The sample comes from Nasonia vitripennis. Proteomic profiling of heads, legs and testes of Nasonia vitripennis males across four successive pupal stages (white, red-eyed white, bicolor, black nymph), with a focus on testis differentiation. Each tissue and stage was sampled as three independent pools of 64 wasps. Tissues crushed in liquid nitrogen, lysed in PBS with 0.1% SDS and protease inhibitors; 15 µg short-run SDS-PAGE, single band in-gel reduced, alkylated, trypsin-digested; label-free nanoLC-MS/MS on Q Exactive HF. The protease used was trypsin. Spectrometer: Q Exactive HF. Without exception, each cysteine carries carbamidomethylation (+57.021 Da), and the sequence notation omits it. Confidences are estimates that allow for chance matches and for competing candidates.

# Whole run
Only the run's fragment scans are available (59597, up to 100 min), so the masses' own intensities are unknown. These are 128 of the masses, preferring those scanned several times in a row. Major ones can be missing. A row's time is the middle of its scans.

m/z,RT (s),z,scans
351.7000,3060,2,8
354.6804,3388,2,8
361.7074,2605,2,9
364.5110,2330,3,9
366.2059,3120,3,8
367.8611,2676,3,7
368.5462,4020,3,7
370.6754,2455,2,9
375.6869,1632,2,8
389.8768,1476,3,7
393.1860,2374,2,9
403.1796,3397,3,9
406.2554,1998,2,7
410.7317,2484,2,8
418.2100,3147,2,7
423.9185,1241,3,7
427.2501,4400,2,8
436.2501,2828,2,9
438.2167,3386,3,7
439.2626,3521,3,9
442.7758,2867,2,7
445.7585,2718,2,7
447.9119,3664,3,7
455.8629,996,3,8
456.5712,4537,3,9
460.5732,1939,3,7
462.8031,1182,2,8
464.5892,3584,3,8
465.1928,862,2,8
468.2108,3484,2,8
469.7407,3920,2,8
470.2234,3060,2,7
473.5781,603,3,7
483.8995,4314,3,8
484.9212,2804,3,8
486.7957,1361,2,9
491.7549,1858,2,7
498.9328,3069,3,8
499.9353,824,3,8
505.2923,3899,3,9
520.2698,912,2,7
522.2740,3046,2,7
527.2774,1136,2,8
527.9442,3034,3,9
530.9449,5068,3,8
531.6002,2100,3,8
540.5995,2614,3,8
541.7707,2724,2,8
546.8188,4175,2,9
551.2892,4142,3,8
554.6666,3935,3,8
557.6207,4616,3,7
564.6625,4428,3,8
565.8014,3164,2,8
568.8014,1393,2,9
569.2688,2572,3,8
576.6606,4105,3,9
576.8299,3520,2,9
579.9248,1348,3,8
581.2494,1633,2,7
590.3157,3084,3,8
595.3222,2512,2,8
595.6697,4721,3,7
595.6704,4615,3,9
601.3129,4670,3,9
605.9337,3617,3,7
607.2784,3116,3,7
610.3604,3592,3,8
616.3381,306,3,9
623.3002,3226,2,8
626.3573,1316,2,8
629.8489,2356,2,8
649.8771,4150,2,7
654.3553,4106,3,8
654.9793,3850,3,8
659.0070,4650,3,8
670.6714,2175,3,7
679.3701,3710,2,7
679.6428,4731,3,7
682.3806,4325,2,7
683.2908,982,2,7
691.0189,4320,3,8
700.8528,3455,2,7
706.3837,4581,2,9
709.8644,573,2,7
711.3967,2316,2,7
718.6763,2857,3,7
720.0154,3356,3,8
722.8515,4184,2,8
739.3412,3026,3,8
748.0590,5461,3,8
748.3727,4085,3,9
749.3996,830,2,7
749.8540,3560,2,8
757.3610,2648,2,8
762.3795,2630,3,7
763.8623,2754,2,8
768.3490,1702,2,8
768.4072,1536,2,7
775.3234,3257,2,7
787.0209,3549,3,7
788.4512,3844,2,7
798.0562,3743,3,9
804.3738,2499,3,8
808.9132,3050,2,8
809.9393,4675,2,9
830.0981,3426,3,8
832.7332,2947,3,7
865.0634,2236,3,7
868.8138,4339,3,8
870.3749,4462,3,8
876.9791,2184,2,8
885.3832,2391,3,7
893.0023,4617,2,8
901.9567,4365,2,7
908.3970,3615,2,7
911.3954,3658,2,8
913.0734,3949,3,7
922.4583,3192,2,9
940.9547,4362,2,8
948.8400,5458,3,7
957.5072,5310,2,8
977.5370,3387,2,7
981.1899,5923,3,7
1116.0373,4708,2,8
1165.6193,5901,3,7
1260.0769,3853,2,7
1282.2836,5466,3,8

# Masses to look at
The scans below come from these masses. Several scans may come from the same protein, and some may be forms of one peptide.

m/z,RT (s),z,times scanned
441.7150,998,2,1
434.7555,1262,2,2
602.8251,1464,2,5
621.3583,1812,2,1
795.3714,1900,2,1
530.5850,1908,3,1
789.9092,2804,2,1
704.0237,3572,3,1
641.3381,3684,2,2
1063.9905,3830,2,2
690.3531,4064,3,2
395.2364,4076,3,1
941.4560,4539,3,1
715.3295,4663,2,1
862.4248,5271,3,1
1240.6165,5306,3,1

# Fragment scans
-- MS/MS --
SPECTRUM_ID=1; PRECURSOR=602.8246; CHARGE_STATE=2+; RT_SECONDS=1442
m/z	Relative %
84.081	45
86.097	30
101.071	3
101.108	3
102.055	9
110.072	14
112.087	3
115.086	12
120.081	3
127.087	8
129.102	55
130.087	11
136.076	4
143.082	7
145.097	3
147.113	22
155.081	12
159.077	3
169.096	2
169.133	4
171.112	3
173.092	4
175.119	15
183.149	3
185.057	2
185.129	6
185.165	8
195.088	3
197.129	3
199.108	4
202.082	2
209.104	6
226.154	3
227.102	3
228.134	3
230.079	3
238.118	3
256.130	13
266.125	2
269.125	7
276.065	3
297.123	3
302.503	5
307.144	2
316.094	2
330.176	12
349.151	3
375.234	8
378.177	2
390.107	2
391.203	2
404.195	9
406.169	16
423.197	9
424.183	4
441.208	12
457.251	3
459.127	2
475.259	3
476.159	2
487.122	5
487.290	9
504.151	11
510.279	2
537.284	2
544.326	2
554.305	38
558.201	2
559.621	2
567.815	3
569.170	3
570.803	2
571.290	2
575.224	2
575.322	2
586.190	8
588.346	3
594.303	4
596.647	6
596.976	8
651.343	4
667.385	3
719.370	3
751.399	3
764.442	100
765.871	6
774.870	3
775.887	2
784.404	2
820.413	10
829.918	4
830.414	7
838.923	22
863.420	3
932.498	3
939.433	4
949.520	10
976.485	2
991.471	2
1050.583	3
Peptide call: GPTGQPLPPANR
Probability: 99%
From: Protein transport protein SEC23 (100114786, A0A7M7GDQ9)
Peak identities: 86.10 is L/I immonium, 101.07 is Q immonium, 112.09 is R-NH3 immonium, 127.09 is a2, 155.08 is b2, 175.12 is y1, 228.13 is a3, 238.12 is b3-H2O, 256.13 is b3, 423.20 is b5-H2O, 424.18 is b5-NH3, 441.21 is b5, 457.25 is y4, 475.26 is y9^2, 537.28 is y5-NH3, 554.31 is y5, 594.30 is parent-NH3^2, 651.34 is b7, 667.39 is y6, 764.44 is y7, 932.50 is y9-NH3, 949.52 is y9

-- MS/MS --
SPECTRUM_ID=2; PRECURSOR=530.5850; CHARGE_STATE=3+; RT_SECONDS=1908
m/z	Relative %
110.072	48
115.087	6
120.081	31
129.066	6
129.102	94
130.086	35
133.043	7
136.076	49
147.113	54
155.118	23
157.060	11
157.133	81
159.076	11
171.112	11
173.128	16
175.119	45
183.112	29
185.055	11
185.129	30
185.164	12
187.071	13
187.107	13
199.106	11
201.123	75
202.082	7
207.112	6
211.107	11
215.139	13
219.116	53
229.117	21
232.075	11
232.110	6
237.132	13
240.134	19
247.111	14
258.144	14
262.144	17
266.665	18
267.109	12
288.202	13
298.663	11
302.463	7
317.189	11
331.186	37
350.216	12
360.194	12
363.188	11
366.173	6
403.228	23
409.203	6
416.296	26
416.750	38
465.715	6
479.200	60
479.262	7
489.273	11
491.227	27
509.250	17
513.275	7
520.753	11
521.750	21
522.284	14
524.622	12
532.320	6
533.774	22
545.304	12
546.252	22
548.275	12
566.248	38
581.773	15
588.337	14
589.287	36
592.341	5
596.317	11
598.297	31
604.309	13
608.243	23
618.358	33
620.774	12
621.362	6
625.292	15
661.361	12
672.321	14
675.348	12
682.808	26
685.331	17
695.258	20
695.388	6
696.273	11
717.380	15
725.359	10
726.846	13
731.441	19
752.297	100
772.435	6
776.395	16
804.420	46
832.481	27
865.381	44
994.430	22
Peptide call: M(ox)VLVHELGSEGCSR
Probability: 99%
From: Protein transport protein SEC23 (100114786, A0A7M7GDQ9)
Peak identities: 110.07 is H immonium, 133.04 is C(cam) immonium, 175.12 is y1, 183.11 is b2-CH4SO, 219.12 is a2, 240.13 is int(LGS-H2O), 247.11 is b2, 258.14 is int(LGS), 298.66 is b5^2, 350.22 is int(LVH), 360.19 is b3, 363.19 is b6^2, 366.17 is int(VHE), 479.20 is y4, 479.26 is int(LVHE), 509.25 is parent-CH4SO^3, 532.32 is b5-CH4SO, 566.25 is y10^2, 596.32 is b5, 608.24 is y5, 661.36 is b6-CH4SO, 672.32 is y12^2, 725.36 is b6, 752.30 is y7, 865.38 is y8, 994.43 is y9

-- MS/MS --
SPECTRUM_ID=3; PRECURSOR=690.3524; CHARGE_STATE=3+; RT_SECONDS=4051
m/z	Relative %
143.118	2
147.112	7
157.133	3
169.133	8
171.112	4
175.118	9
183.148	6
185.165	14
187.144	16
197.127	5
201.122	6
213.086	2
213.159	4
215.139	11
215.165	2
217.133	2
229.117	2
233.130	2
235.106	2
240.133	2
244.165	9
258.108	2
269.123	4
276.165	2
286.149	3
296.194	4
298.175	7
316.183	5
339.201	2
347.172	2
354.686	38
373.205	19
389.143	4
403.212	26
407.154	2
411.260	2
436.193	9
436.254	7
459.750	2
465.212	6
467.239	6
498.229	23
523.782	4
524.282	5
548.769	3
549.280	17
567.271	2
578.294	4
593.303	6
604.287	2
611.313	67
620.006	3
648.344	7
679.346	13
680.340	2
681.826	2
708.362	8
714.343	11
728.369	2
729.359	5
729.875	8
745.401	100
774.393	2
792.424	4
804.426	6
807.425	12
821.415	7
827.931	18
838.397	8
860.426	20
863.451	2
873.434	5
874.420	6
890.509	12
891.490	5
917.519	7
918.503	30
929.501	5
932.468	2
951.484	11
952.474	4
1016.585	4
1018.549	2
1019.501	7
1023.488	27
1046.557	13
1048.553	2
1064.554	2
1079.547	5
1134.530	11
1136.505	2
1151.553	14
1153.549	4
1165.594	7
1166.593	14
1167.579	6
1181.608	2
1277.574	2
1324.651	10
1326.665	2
Peptide call: ERPDLPPIQYDPVLCTR
Probability: 99%
From: Protein transport protein SEC23 (100114786, A0A7M7GDQ9)
Peak identities: 169.13 is int(PV-CO), 175.12 is y1, 185.17 is int(VL-CO), 197.13 is int(PV), 201.12 is int(DL-CO), 213.09 is int(PD), 213.16 is int(VL), 229.12 is int(DL), 269.12 is b2-NH3, 276.17 is y2, 286.15 is b2, 339.20 is int(PIQ), 354.69 is b6^2, 373.21 is y6^2, 403.21 is b7^2, 407.15 is int(QYD), 436.19 is y3, 436.25 is int(PPIQ), 459.75 is b8^2, 498.23 is b4, 523.78 is b9^2, 524.28 is b9^2+i, 549.28 is y4, 567.27 is y9-H2O^2, 593.30 is b5-H2O, 611.31 is b5, 648.34 is y5, 708.36 is b6, 714.34 is int(PPIQYD), 728.37 is y6-NH3, 729.88 is y12^2, 745.40 is y6, 860.43 is y7, 890.51 is a8, 918.50 is b8, 1023.49 is y8, 1046.56 is b9, 1134.53 is y9-NH3, 1151.55 is y9, 1324.65 is b11

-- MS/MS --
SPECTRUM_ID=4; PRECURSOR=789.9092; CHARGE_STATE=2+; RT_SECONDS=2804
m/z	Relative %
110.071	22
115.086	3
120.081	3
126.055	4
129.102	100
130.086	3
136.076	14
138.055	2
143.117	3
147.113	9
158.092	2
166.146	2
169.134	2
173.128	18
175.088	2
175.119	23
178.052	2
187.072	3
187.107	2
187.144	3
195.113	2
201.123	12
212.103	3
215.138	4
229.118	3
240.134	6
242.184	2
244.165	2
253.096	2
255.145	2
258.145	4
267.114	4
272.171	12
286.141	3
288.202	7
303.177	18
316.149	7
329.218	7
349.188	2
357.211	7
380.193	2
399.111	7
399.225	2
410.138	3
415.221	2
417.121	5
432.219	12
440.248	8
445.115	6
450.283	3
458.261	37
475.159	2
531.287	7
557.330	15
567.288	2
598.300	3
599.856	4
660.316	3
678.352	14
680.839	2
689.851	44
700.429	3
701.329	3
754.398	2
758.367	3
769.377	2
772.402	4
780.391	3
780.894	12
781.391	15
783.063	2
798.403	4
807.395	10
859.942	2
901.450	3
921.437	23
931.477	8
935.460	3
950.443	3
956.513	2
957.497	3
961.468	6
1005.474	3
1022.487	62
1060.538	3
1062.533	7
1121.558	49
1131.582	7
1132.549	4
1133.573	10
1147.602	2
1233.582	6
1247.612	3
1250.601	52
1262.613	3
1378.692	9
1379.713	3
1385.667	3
Peptide call: SLKEVTNEFVEQR
Probability: 99%
From: 3-hydroxyisobutyryl-CoA hydrolase, mitochondrial (A0A7M7QK53)
Peak identities: 120.08 is F immonium, 158.09 is y1-NH3, 173.13 is a2, 175.12 is y1, 201.12 is b2, 229.12 is int(EV), 240.13 is int(KE-H2O), 242.18 is int(LK), 258.15 is int(KE), 303.18 is y2, 329.22 is b3, 357.21 is int(KEV), 432.22 is y3, 440.25 is b4-H2O, 458.26 is b4, 531.29 is y4, 557.33 is b5, 678.35 is y5, 680.84 is y11-H2O^2, 689.85 is y11^2, 781.39 is parent-NH3^2, 807.40 is y6, 921.44 is y7, 1022.49 is y8, 1121.56 is y9, 1147.60 is b10, 1233.58 is y10-NH3, 1250.60 is y10, 1378.69 is y11

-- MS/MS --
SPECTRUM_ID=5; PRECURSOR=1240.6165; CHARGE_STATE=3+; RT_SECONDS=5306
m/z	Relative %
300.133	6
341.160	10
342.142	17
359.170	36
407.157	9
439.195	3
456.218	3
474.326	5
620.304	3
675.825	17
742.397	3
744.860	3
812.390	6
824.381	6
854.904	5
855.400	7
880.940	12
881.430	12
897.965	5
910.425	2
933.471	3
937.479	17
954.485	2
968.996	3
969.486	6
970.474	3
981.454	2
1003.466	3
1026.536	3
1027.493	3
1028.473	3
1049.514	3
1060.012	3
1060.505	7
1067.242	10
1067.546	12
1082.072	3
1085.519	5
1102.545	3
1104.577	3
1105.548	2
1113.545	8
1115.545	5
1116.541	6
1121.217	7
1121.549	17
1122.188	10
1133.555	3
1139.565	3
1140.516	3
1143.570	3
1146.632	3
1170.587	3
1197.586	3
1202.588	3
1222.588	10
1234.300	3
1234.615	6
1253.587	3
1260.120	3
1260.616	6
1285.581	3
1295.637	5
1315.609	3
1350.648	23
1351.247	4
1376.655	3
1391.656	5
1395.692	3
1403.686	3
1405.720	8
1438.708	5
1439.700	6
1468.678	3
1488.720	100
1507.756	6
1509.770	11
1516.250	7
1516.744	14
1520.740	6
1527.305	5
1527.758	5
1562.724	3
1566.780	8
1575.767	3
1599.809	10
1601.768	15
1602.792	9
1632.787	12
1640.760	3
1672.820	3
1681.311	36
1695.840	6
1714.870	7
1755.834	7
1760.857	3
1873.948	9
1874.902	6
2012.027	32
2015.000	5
Peptide call: NPFPPQYAAISEQHQPAELIPMFSTIEYTIMR
Probability: 90%
From: Protein transport protein SEC23 (100114786, A0A7M7GDQ9)
Peak identities: 341.16 is b3-H2O, 342.14 is b3-NH3, 359.17 is b3, 439.20 is b4-NH3, 456.22 is b4, 744.86 is y12^2, 812.39 is y6, 854.90 is b15^2, 855.40 is b15^2+i, 1003.47 is b18^2, 1026.54 is y8, 1060.01 is b19^2, 1113.55 is y9, 1116.54 is b20^2, 1121.22 is y29^3, 1121.55 is y29^3+i, 1202.59 is y31^3, 1234.62 is parent-H2O^3, 1260.62 is y10, 1295.64 is b23-NH3^2, 1315.61 is b12, 1391.66 is y11, 1438.71 is y25^2, 1488.72 is y12, 1562.72 is b14-H2O, 1575.77 is y27-NH3^2, 1601.77 is y13, 1632.79 is y28^2, 1672.82 is y29-NH3^2, 1681.31 is y29^2, 1714.87 is y14, 2012.03 is y17

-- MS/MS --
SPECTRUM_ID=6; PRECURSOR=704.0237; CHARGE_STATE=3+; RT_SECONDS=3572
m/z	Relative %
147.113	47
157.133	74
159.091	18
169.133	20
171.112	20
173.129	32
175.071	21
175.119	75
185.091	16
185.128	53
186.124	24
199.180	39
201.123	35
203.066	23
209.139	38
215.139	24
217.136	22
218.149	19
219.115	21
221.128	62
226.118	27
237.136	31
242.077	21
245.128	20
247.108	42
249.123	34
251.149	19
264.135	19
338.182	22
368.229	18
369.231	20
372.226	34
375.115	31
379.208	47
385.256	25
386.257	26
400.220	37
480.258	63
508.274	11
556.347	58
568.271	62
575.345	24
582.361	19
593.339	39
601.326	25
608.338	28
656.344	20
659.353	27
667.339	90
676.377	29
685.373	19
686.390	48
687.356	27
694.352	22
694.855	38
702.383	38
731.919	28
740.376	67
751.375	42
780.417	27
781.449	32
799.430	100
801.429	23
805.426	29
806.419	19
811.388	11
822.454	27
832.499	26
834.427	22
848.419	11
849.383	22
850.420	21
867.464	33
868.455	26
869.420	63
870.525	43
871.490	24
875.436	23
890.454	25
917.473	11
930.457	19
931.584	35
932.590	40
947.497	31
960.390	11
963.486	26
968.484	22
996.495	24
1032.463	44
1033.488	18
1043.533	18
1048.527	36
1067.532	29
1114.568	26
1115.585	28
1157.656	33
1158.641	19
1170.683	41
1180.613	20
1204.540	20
Peptide call: AIEEGSNKTLAESLVTEYR
Probability: 99%
From: 3-hydroxyisobutyryl-CoA hydrolase, mitochondrial (A0A7M7QK53)
Peak identities: 157.13 is a2, 175.12 is y1, 185.13 is b2, 338.18 is y2, 568.27 is y4, 667.34 is y5, 780.42 is y6, 811.39 is b8-H2O, 834.43 is y15^2, 850.42 is y7-NH3, 867.46 is y7, 890.45 is y16-NH3^2, 930.46 is b9, 963.49 is y17^2, 968.48 is b18^2, 996.50 is y8, 1043.53 is b10, 1067.53 is y9, 1114.57 is b11, 1180.61 is y10

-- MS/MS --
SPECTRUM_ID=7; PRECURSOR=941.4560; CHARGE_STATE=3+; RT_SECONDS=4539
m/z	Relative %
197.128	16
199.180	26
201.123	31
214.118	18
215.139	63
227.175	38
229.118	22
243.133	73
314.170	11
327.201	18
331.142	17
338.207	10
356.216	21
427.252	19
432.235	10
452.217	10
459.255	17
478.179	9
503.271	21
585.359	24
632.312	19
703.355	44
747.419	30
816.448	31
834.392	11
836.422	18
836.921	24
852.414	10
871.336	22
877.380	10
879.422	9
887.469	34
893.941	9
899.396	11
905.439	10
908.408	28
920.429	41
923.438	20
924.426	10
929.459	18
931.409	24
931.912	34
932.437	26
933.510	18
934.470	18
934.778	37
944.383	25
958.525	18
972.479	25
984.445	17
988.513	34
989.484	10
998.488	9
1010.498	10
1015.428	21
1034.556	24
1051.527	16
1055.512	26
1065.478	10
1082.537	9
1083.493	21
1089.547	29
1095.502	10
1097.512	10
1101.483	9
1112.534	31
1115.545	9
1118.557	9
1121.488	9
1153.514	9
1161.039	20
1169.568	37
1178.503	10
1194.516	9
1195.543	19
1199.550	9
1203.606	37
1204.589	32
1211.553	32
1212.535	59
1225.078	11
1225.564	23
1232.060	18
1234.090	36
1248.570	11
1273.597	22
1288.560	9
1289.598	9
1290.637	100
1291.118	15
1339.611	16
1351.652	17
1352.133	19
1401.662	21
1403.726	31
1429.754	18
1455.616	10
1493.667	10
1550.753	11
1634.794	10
Peptide call: ELLENNSNVDEILKQYSSENVEQK
Probability: 90%
From: 3-hydroxyisobutyryl-CoA hydrolase, mitochondrial (A0A7M7QK53)
Peak identities: 215.14 is a2, 243.13 is b2, 338.21 is b3-H2O, 356.22 is b3, 905.44 is y15^2, 920.43 is y8, 1055.51 is y18^2, 1065.48 is y9-H2O, 1083.49 is y9, 1112.53 is y19^2, 1161.04 is y20-NH3^2, 1169.57 is y20^2, 1194.52 is y10-NH3, 1211.55 is y10, 1225.08 is y21-H2O^2, 1225.56 is y21-NH3^2, 1234.09 is y21^2, 1290.64 is y22^2

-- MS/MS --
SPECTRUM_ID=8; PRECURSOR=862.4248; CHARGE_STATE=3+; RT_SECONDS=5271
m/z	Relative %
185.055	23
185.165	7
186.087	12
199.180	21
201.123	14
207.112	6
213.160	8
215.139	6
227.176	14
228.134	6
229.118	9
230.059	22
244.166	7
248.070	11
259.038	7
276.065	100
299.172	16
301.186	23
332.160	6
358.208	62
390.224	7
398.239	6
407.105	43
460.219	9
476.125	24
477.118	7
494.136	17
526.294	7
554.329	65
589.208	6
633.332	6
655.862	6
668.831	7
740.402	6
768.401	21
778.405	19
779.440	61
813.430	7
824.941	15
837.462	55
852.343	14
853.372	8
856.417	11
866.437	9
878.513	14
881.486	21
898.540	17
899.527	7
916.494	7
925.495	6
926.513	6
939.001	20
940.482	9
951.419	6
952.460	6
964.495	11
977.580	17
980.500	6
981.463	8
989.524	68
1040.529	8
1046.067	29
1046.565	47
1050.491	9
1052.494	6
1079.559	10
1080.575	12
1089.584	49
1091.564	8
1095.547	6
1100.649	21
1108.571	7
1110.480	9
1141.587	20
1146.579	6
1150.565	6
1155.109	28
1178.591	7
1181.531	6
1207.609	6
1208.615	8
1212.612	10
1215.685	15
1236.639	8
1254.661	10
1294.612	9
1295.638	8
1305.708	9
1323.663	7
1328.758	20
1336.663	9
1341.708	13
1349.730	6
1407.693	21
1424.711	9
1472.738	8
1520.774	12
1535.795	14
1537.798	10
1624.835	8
Peptide call: CDMSLTDLLGELQRDPWPVGPGK as its M+1 isotope
Probability: 99%
From: Protein transport protein SEC23 (100114786, A0A7M7GDQ9)
Peak identities: 199.18 is int(LL-CO), 201.12 is int(SL), 215.14 is int(LT), 227.18 is int(LL), 229.12 is int(DL), 248.07 is a2, 276.07 is b2, 301.19 is y3, 358.21 is y4, 407.11 is b3, 476.13 is b4-H2O, 494.14 is b4, 554.33 is y6, 589.21 is b5-H2O, 740.40 is y7, 768.40 is y14^2, 824.94 is y15^2, 837.46 is y8, 856.42 is parent-NH3^3, 881.49 is y16^2, 939.00 is y17^2, 989.52 is y18^2, 1046.07 is y19^2, 1046.57 is y19^2+i, 1080.58 is y20-H2O^2, 1089.58 is y20^2, 1091.56 is y10-NH3, 1146.58 is y21-NH3^2, 1155.11 is y21^2, 1212.61 is y22^2, 1236.64 is y11, 1349.73 is y12, 1535.80 is y14

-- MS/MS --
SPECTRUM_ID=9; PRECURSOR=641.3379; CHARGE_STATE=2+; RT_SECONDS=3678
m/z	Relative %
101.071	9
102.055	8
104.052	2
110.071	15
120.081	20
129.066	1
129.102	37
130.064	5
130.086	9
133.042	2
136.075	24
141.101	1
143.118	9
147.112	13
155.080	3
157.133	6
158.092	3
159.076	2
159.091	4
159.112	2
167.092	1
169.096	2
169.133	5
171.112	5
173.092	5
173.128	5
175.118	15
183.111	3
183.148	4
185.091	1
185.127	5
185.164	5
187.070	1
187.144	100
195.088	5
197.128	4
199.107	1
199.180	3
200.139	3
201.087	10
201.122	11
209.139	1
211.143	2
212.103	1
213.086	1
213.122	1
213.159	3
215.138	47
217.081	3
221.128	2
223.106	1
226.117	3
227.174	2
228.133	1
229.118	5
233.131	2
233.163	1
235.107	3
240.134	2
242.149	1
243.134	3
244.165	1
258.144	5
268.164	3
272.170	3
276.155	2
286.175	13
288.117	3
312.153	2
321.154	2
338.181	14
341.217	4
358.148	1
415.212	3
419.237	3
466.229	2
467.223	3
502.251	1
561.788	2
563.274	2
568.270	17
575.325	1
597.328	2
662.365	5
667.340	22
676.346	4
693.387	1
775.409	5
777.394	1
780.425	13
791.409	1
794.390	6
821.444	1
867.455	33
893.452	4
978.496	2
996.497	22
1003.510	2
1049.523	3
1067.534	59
Relative to scan 6, the neutral mass is about 828.39 Da lighter. Recurring here: scan 6's y1, y2, y4, y5, y6, y7, y8 and y9. Moved by the same mass: that scan's b10 to 215.14 (b2 here), b11 to 286.18 (b3 here).
Peptide call: TLAESLVTEYR
Probability: 99%
From: 3-hydroxyisobutyryl-CoA hydrolase, mitochondrial (A0A7M7QK53)
Peak identities: 102.06 is E immonium, 136.08 is Y immonium, 157.13 is int(LA-CO), 158.09 is y1-NH3, 173.09 is int(AE-CO), 173.13 is int(SL-CO), 175.12 is y1, 183.11 is int(SL-H2O), 185.13 is int(LA), 185.16 is int(LV-CO), 187.14 is a2, 197.13 is b2-H2O, 201.09 is int(AE), 201.12 is int(SL), 213.16 is int(LV), 215.14 is b2, 217.08 is int(ES), 268.16 is b3-H2O, 286.18 is b3, 288.12 is int(AES), 321.15 is y2-NH3, 338.18 is y2, 467.22 is y3, 502.25 is b5, 568.27 is y4, 597.33 is b6-H2O, 667.34 is y5, 780.43 is y6, 867.46 is y7, 996.50 is y8, 1049.52 is y9-H2O, 1067.53 is y9

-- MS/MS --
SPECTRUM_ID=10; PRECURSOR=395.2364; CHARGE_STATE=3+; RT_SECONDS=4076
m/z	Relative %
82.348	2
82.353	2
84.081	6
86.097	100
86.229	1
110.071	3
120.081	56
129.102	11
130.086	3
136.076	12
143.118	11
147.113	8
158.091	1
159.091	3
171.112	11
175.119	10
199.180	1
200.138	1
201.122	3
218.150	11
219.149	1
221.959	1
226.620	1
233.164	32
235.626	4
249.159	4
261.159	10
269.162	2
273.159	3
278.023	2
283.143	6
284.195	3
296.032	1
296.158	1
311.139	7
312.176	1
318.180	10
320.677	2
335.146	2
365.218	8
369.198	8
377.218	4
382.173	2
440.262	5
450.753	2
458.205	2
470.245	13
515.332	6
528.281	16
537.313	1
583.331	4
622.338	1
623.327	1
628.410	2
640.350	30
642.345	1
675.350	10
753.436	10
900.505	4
Peptide call: LGLFLGLTGHR
Probability: 99%
From: 3-hydroxyisobutyryl-CoA hydrolase, mitochondrial (A0A7M7QK53)
Peak identities: 86.10 is L/I immonium, 110.07 is H immonium, 120.08 is F immonium, 143.12 is a2, 158.09 is y1-NH3, 171.11 is b2, 175.12 is y1, 226.62 is y4-H2O^2, 233.16 is int(LF-CO), 235.63 is y4^2, 261.16 is int(LF), 284.20 is b3, 312.18 is y2, 318.18 is int(GLF), 320.68 is y6^2, 369.20 is y3, 377.22 is y7^2, 450.75 is y8^2, 470.25 is y4, 583.33 is y5, 622.34 is y6-H2O, 623.33 is y6-NH3, 640.35 is y6, 753.44 is y7, 900.51 is y8

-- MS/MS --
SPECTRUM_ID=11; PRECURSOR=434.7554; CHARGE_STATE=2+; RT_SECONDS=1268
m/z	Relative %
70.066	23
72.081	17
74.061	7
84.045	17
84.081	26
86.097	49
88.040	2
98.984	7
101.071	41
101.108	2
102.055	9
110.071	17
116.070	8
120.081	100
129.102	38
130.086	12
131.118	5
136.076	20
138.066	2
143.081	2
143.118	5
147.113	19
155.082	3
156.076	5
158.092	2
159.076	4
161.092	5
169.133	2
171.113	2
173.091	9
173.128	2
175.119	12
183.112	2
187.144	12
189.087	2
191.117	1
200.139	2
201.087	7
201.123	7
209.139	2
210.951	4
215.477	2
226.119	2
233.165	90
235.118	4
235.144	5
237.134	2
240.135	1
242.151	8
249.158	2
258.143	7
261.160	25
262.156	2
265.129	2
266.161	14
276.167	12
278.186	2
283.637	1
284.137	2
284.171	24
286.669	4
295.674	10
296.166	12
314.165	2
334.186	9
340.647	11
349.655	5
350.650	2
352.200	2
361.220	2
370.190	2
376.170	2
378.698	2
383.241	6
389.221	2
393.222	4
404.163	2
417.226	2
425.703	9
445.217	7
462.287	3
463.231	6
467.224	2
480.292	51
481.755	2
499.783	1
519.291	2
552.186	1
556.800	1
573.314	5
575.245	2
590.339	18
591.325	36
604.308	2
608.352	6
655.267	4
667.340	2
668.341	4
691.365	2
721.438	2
Peptide call: FLQPVHK
Probability: 99%
From: Protein transport protein SEC23 (100114786, A0A7M7GDQ9)
Peak identities: 70.07 is P immonium, 72.08 is V immonium, 84.05 is Q-NH3 immonium, 84.08 is K-NH3 immonium, 86.10 is L/I immonium, 101.07 is Q immonium, 101.11 is K immonium, 110.07 is H immonium, 120.08 is F immonium, 129.10 is y1-H2O, 130.09 is y1-NH3, 147.11 is y1, 209.14 is int(VH-CO), 226.12 is int(QP), 233.17 is a2, 237.13 is int(VH), 242.15 is int(LQ), 261.16 is b2, 266.16 is y2-H2O, 284.17 is y2, 296.17 is y5-NH3^2, 334.19 is int(PVH), 361.22 is y6^2, 383.24 is y3, 389.22 is b3, 480.29 is y4, 591.33 is y5-NH3, 608.35 is y5, 721.44 is y6

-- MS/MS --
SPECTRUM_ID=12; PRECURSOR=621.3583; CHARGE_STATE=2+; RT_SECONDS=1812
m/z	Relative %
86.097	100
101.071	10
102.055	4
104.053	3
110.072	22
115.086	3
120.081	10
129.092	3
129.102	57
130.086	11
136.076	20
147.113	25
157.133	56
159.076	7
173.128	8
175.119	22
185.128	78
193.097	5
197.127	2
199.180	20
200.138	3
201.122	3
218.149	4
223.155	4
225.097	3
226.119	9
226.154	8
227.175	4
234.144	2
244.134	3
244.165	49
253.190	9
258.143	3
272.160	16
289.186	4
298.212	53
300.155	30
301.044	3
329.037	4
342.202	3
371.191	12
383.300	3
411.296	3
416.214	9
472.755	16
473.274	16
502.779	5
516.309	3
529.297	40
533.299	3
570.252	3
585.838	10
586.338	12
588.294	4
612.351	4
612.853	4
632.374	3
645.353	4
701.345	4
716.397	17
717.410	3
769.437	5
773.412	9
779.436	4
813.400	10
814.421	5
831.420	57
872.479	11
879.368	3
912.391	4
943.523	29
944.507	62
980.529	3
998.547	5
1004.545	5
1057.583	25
Peptide call: ALLIDKDQTPK
Probability: 99%
From: 3-hydroxyisobutyryl-CoA hydrolase, mitochondrial (A0A7M7QK53)
Peak identities: 86.10 is L/I immonium, 101.07 is Q immonium, 129.10 is y1-H2O, 130.09 is y1-NH3, 147.11 is y1, 157.13 is a2, 185.13 is b2, 199.18 is int(LL-CO), 226.15 is y2-H2O, 227.18 is int(LL), 244.17 is y2, 298.21 is b3, 342.20 is int(LID), 383.30 is a4, 411.30 is b4, 416.21 is y7^2, 472.76 is y8^2, 473.27 is y4, 529.30 is y9^2, 585.84 is y10^2, 586.34 is y10^2+i, 588.29 is y5, 612.35 is parent-H2O^2, 612.85 is parent-NH3^2, 716.40 is y6, 769.44 is b7, 813.40 is y7-H2O, 831.42 is y7, 944.51 is y8, 980.53 is b9-H2O, 998.55 is b9, 1057.58 is y9

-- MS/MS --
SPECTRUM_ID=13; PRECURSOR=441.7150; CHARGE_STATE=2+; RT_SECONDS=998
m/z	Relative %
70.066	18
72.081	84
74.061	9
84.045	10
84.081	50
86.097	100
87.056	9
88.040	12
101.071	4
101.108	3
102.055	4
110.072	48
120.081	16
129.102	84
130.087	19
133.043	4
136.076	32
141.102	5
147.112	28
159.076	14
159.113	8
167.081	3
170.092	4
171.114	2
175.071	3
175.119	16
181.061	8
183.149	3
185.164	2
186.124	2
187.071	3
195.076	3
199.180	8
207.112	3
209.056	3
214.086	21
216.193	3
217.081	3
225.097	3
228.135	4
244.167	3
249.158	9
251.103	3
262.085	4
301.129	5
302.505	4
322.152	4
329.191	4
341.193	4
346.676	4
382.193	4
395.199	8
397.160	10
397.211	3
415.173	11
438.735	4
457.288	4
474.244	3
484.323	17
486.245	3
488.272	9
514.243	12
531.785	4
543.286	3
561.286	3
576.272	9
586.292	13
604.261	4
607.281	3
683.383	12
Peptide call: unassigned

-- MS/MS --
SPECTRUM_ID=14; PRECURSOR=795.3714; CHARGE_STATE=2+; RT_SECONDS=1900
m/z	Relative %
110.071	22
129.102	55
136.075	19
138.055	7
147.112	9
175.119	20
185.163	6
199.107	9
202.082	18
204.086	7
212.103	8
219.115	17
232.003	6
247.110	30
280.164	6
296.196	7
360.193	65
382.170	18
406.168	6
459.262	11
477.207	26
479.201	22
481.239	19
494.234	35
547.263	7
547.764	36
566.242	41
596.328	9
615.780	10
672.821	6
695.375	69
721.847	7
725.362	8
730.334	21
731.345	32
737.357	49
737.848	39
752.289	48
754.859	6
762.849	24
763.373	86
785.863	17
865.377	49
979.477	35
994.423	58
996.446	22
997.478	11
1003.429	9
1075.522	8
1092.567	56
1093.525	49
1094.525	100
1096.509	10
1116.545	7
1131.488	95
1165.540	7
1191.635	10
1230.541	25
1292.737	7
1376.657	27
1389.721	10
Same neutral mass as scan 2, in a different charge state and at about the same time. Recurring here: that scan's b5, b6, y1, y4, y7, y8, y9 and y10^2.
Peptide call: M(ox)VLVHELGSEGCSR
Probability: 99%
From: Protein transport protein SEC23 (100114786, A0A7M7GDQ9)
Peak identities: 110.07 is H immonium, 175.12 is y1, 219.12 is a2, 247.11 is b2, 296.20 is b3-CH4SO, 360.19 is b3, 459.26 is b4, 479.20 is y4, 547.26 is b10-H2O^2, 566.24 is y10^2, 596.33 is b5, 615.78 is y11^2, 721.85 is y13^2, 725.36 is b6, 752.29 is y7, 763.37 is parent-CH4SO^2, 865.38 is y8, 994.42 is y9, 1093.53 is b10-H2O, 1131.49 is y10, 1230.54 is y11

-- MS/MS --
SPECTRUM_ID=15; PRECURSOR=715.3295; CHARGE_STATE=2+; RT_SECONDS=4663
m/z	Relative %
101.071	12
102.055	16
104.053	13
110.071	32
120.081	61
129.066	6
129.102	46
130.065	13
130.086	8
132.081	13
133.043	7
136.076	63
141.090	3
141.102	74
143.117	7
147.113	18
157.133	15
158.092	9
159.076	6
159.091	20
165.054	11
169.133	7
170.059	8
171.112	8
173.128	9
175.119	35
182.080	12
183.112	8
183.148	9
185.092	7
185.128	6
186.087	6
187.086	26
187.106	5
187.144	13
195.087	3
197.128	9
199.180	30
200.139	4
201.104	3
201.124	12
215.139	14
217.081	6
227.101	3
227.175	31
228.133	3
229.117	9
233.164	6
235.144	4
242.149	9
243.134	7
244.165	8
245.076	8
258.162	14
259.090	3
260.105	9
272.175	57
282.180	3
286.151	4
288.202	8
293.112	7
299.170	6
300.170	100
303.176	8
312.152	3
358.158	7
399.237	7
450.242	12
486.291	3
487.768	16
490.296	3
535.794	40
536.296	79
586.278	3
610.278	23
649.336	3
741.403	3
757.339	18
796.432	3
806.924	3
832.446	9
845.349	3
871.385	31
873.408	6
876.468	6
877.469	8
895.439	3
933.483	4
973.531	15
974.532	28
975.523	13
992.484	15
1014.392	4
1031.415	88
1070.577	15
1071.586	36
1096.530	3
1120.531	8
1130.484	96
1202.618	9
Peptide call: LWVCNFCFQR
Probability: 99%
From: Protein transport protein SEC23 (100114786, A0A7M7GDQ9)
Peak identities: 101.07 is Q immonium, 120.08 is F immonium, 133.04 is C(cam) immonium, 158.09 is y1-NH3, 159.09 is W immonium, 175.12 is y1, 272.18 is a2, 286.15 is y2-NH3, 300.17 is b2, 303.18 is y2, 399.24 is b3, 450.24 is y3, 610.28 is y4, 757.34 is y5, 871.39 is y6, 1014.39 is y7-NH3, 1031.42 is y7, 1130.48 is y8

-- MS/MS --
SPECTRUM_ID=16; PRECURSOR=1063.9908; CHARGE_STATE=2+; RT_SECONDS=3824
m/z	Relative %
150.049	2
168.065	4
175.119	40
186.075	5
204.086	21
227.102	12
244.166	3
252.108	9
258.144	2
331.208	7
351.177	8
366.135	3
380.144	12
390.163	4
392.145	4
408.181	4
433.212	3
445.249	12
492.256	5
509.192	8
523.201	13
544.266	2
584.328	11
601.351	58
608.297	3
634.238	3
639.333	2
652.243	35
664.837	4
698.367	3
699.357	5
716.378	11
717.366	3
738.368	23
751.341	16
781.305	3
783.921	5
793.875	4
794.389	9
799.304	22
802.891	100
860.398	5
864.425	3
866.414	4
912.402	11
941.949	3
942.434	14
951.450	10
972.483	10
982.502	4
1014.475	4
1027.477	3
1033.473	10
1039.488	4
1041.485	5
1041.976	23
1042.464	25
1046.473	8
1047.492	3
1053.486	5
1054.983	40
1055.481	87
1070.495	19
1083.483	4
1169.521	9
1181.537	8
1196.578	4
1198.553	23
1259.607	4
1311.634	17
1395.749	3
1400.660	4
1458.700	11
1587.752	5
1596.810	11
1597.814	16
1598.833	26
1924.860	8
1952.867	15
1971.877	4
Peptide call: (ac)-TTYDEFIQQNEDRNGVR
Probability: 99%
From: Protein transport protein SEC23 (100114786, A0A7M7GDQ9)
Peak identities: 175.12 is y1, 227.10 is b2-H2O, 331.21 is y3, 380.14 is int(TYD), 390.16 is b3-H2O, 392.15 is int(DEF), 408.18 is b3, 445.25 is y4, 523.20 is b4, 544.27 is y9^2, 584.33 is y5-NH3, 601.35 is y5, 608.30 is y10^2, 634.24 is b5-H2O, 652.24 is b5, 664.84 is y11^2, 698.37 is y6-H2O, 699.36 is y6-NH3, 716.38 is y6, 738.37 is y12^2, 781.31 is b6-H2O, 793.88 is y13-H2O^2, 794.39 is y13-NH3^2, 799.30 is b6, 802.89 is y13^2, 860.40 is y14^2, 912.40 is b7, 941.95 is y15^2, 942.43 is y8-NH3, 1054.98 is parent-H2O^2, 1055.48 is parent-NH3^2, 1070.50 is y9-NH3, 1198.55 is y10-NH3, 1311.63 is y11-NH3, 1458.70 is y12-NH3, 1587.75 is y13-NH3, 1924.86 is a16, 1952.87 is b16

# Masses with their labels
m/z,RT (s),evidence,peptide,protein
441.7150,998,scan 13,not assigned,-
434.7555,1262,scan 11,FLQPVHK,Protein transport protein SEC23 (A0A7M7GDQ9)
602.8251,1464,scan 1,GPTGQPLPPANR,Protein transport protein SEC23 (A0A7M7GDQ9)
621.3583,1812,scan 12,ALLIDKDQTPK,"3-hydroxyisobutyryl-CoA hydrolase, mitochondrial (A0A7M7QK53)"
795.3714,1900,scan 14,M(ox)VLVHELGSEGCSR,Protein transport protein SEC23 (A0A7M7GDQ9)
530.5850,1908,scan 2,M(ox)VLVHELGSEGCSR,Protein transport protein SEC23 (A0A7M7GDQ9)
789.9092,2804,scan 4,SLKEVTNEFVEQR,"3-hydroxyisobutyryl-CoA hydrolase, mitochondrial (A0A7M7QK53)"
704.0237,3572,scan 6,AIEEGSNKTLAESLVTEYR,"3-hydroxyisobutyryl-CoA hydrolase, mitochondrial (A0A7M7QK53)"
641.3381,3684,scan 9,TLAESLVTEYR,"3-hydroxyisobutyryl-CoA hydrolase, mitochondrial (A0A7M7QK53)"
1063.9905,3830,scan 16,(ac)-TTYDEFIQQNEDRNGVR,Protein transport protein SEC23 (A0A7M7GDQ9)
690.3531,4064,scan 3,ERPDLPPIQYDPVLCTR,Protein transport protein SEC23 (A0A7M7GDQ9)
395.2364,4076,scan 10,LGLFLGLTGHR,"3-hydroxyisobutyryl-CoA hydrolase, mitochondrial (A0A7M7QK53)"
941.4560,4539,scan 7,ELLENNSNVDEILKQYSSENVEQK,"3-hydroxyisobutyryl-CoA hydrolase, mitochondrial (A0A7M7QK53)"
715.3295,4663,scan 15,LWVCNFCFQR,Protein transport protein SEC23 (A0A7M7GDQ9)
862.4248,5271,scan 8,CDMSLTDLLGELQRDPWPVGPGK as its M+1 isotope,Protein transport protein SEC23 (A0A7M7GDQ9)
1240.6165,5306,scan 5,NPFPPQYAAISEQHQPAELIPMFSTIEYTIMR,Protein transport protein SEC23 (A0A7M7GDQ9)

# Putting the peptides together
- Scans 1, 2, 3, 5, 8, 11, 14, 15 and 16: 8 peptides of Protein transport protein SEC23 (100114786, A0A7M7GDQ9). These scans cover residues 2-18, 47-63, 82-123, 172-185 and 219-260 of its 773 residues.
- Scans 4, 6, 7, 9, 10 and 12: 6 peptides of 3-hydroxyisobutyryl-CoA hydrolase, mitochondrial (A0A7M7QK53). These scans cover residues 193-203, 230-253, 308-326, 344-354 and 359-371 of its 386 residues.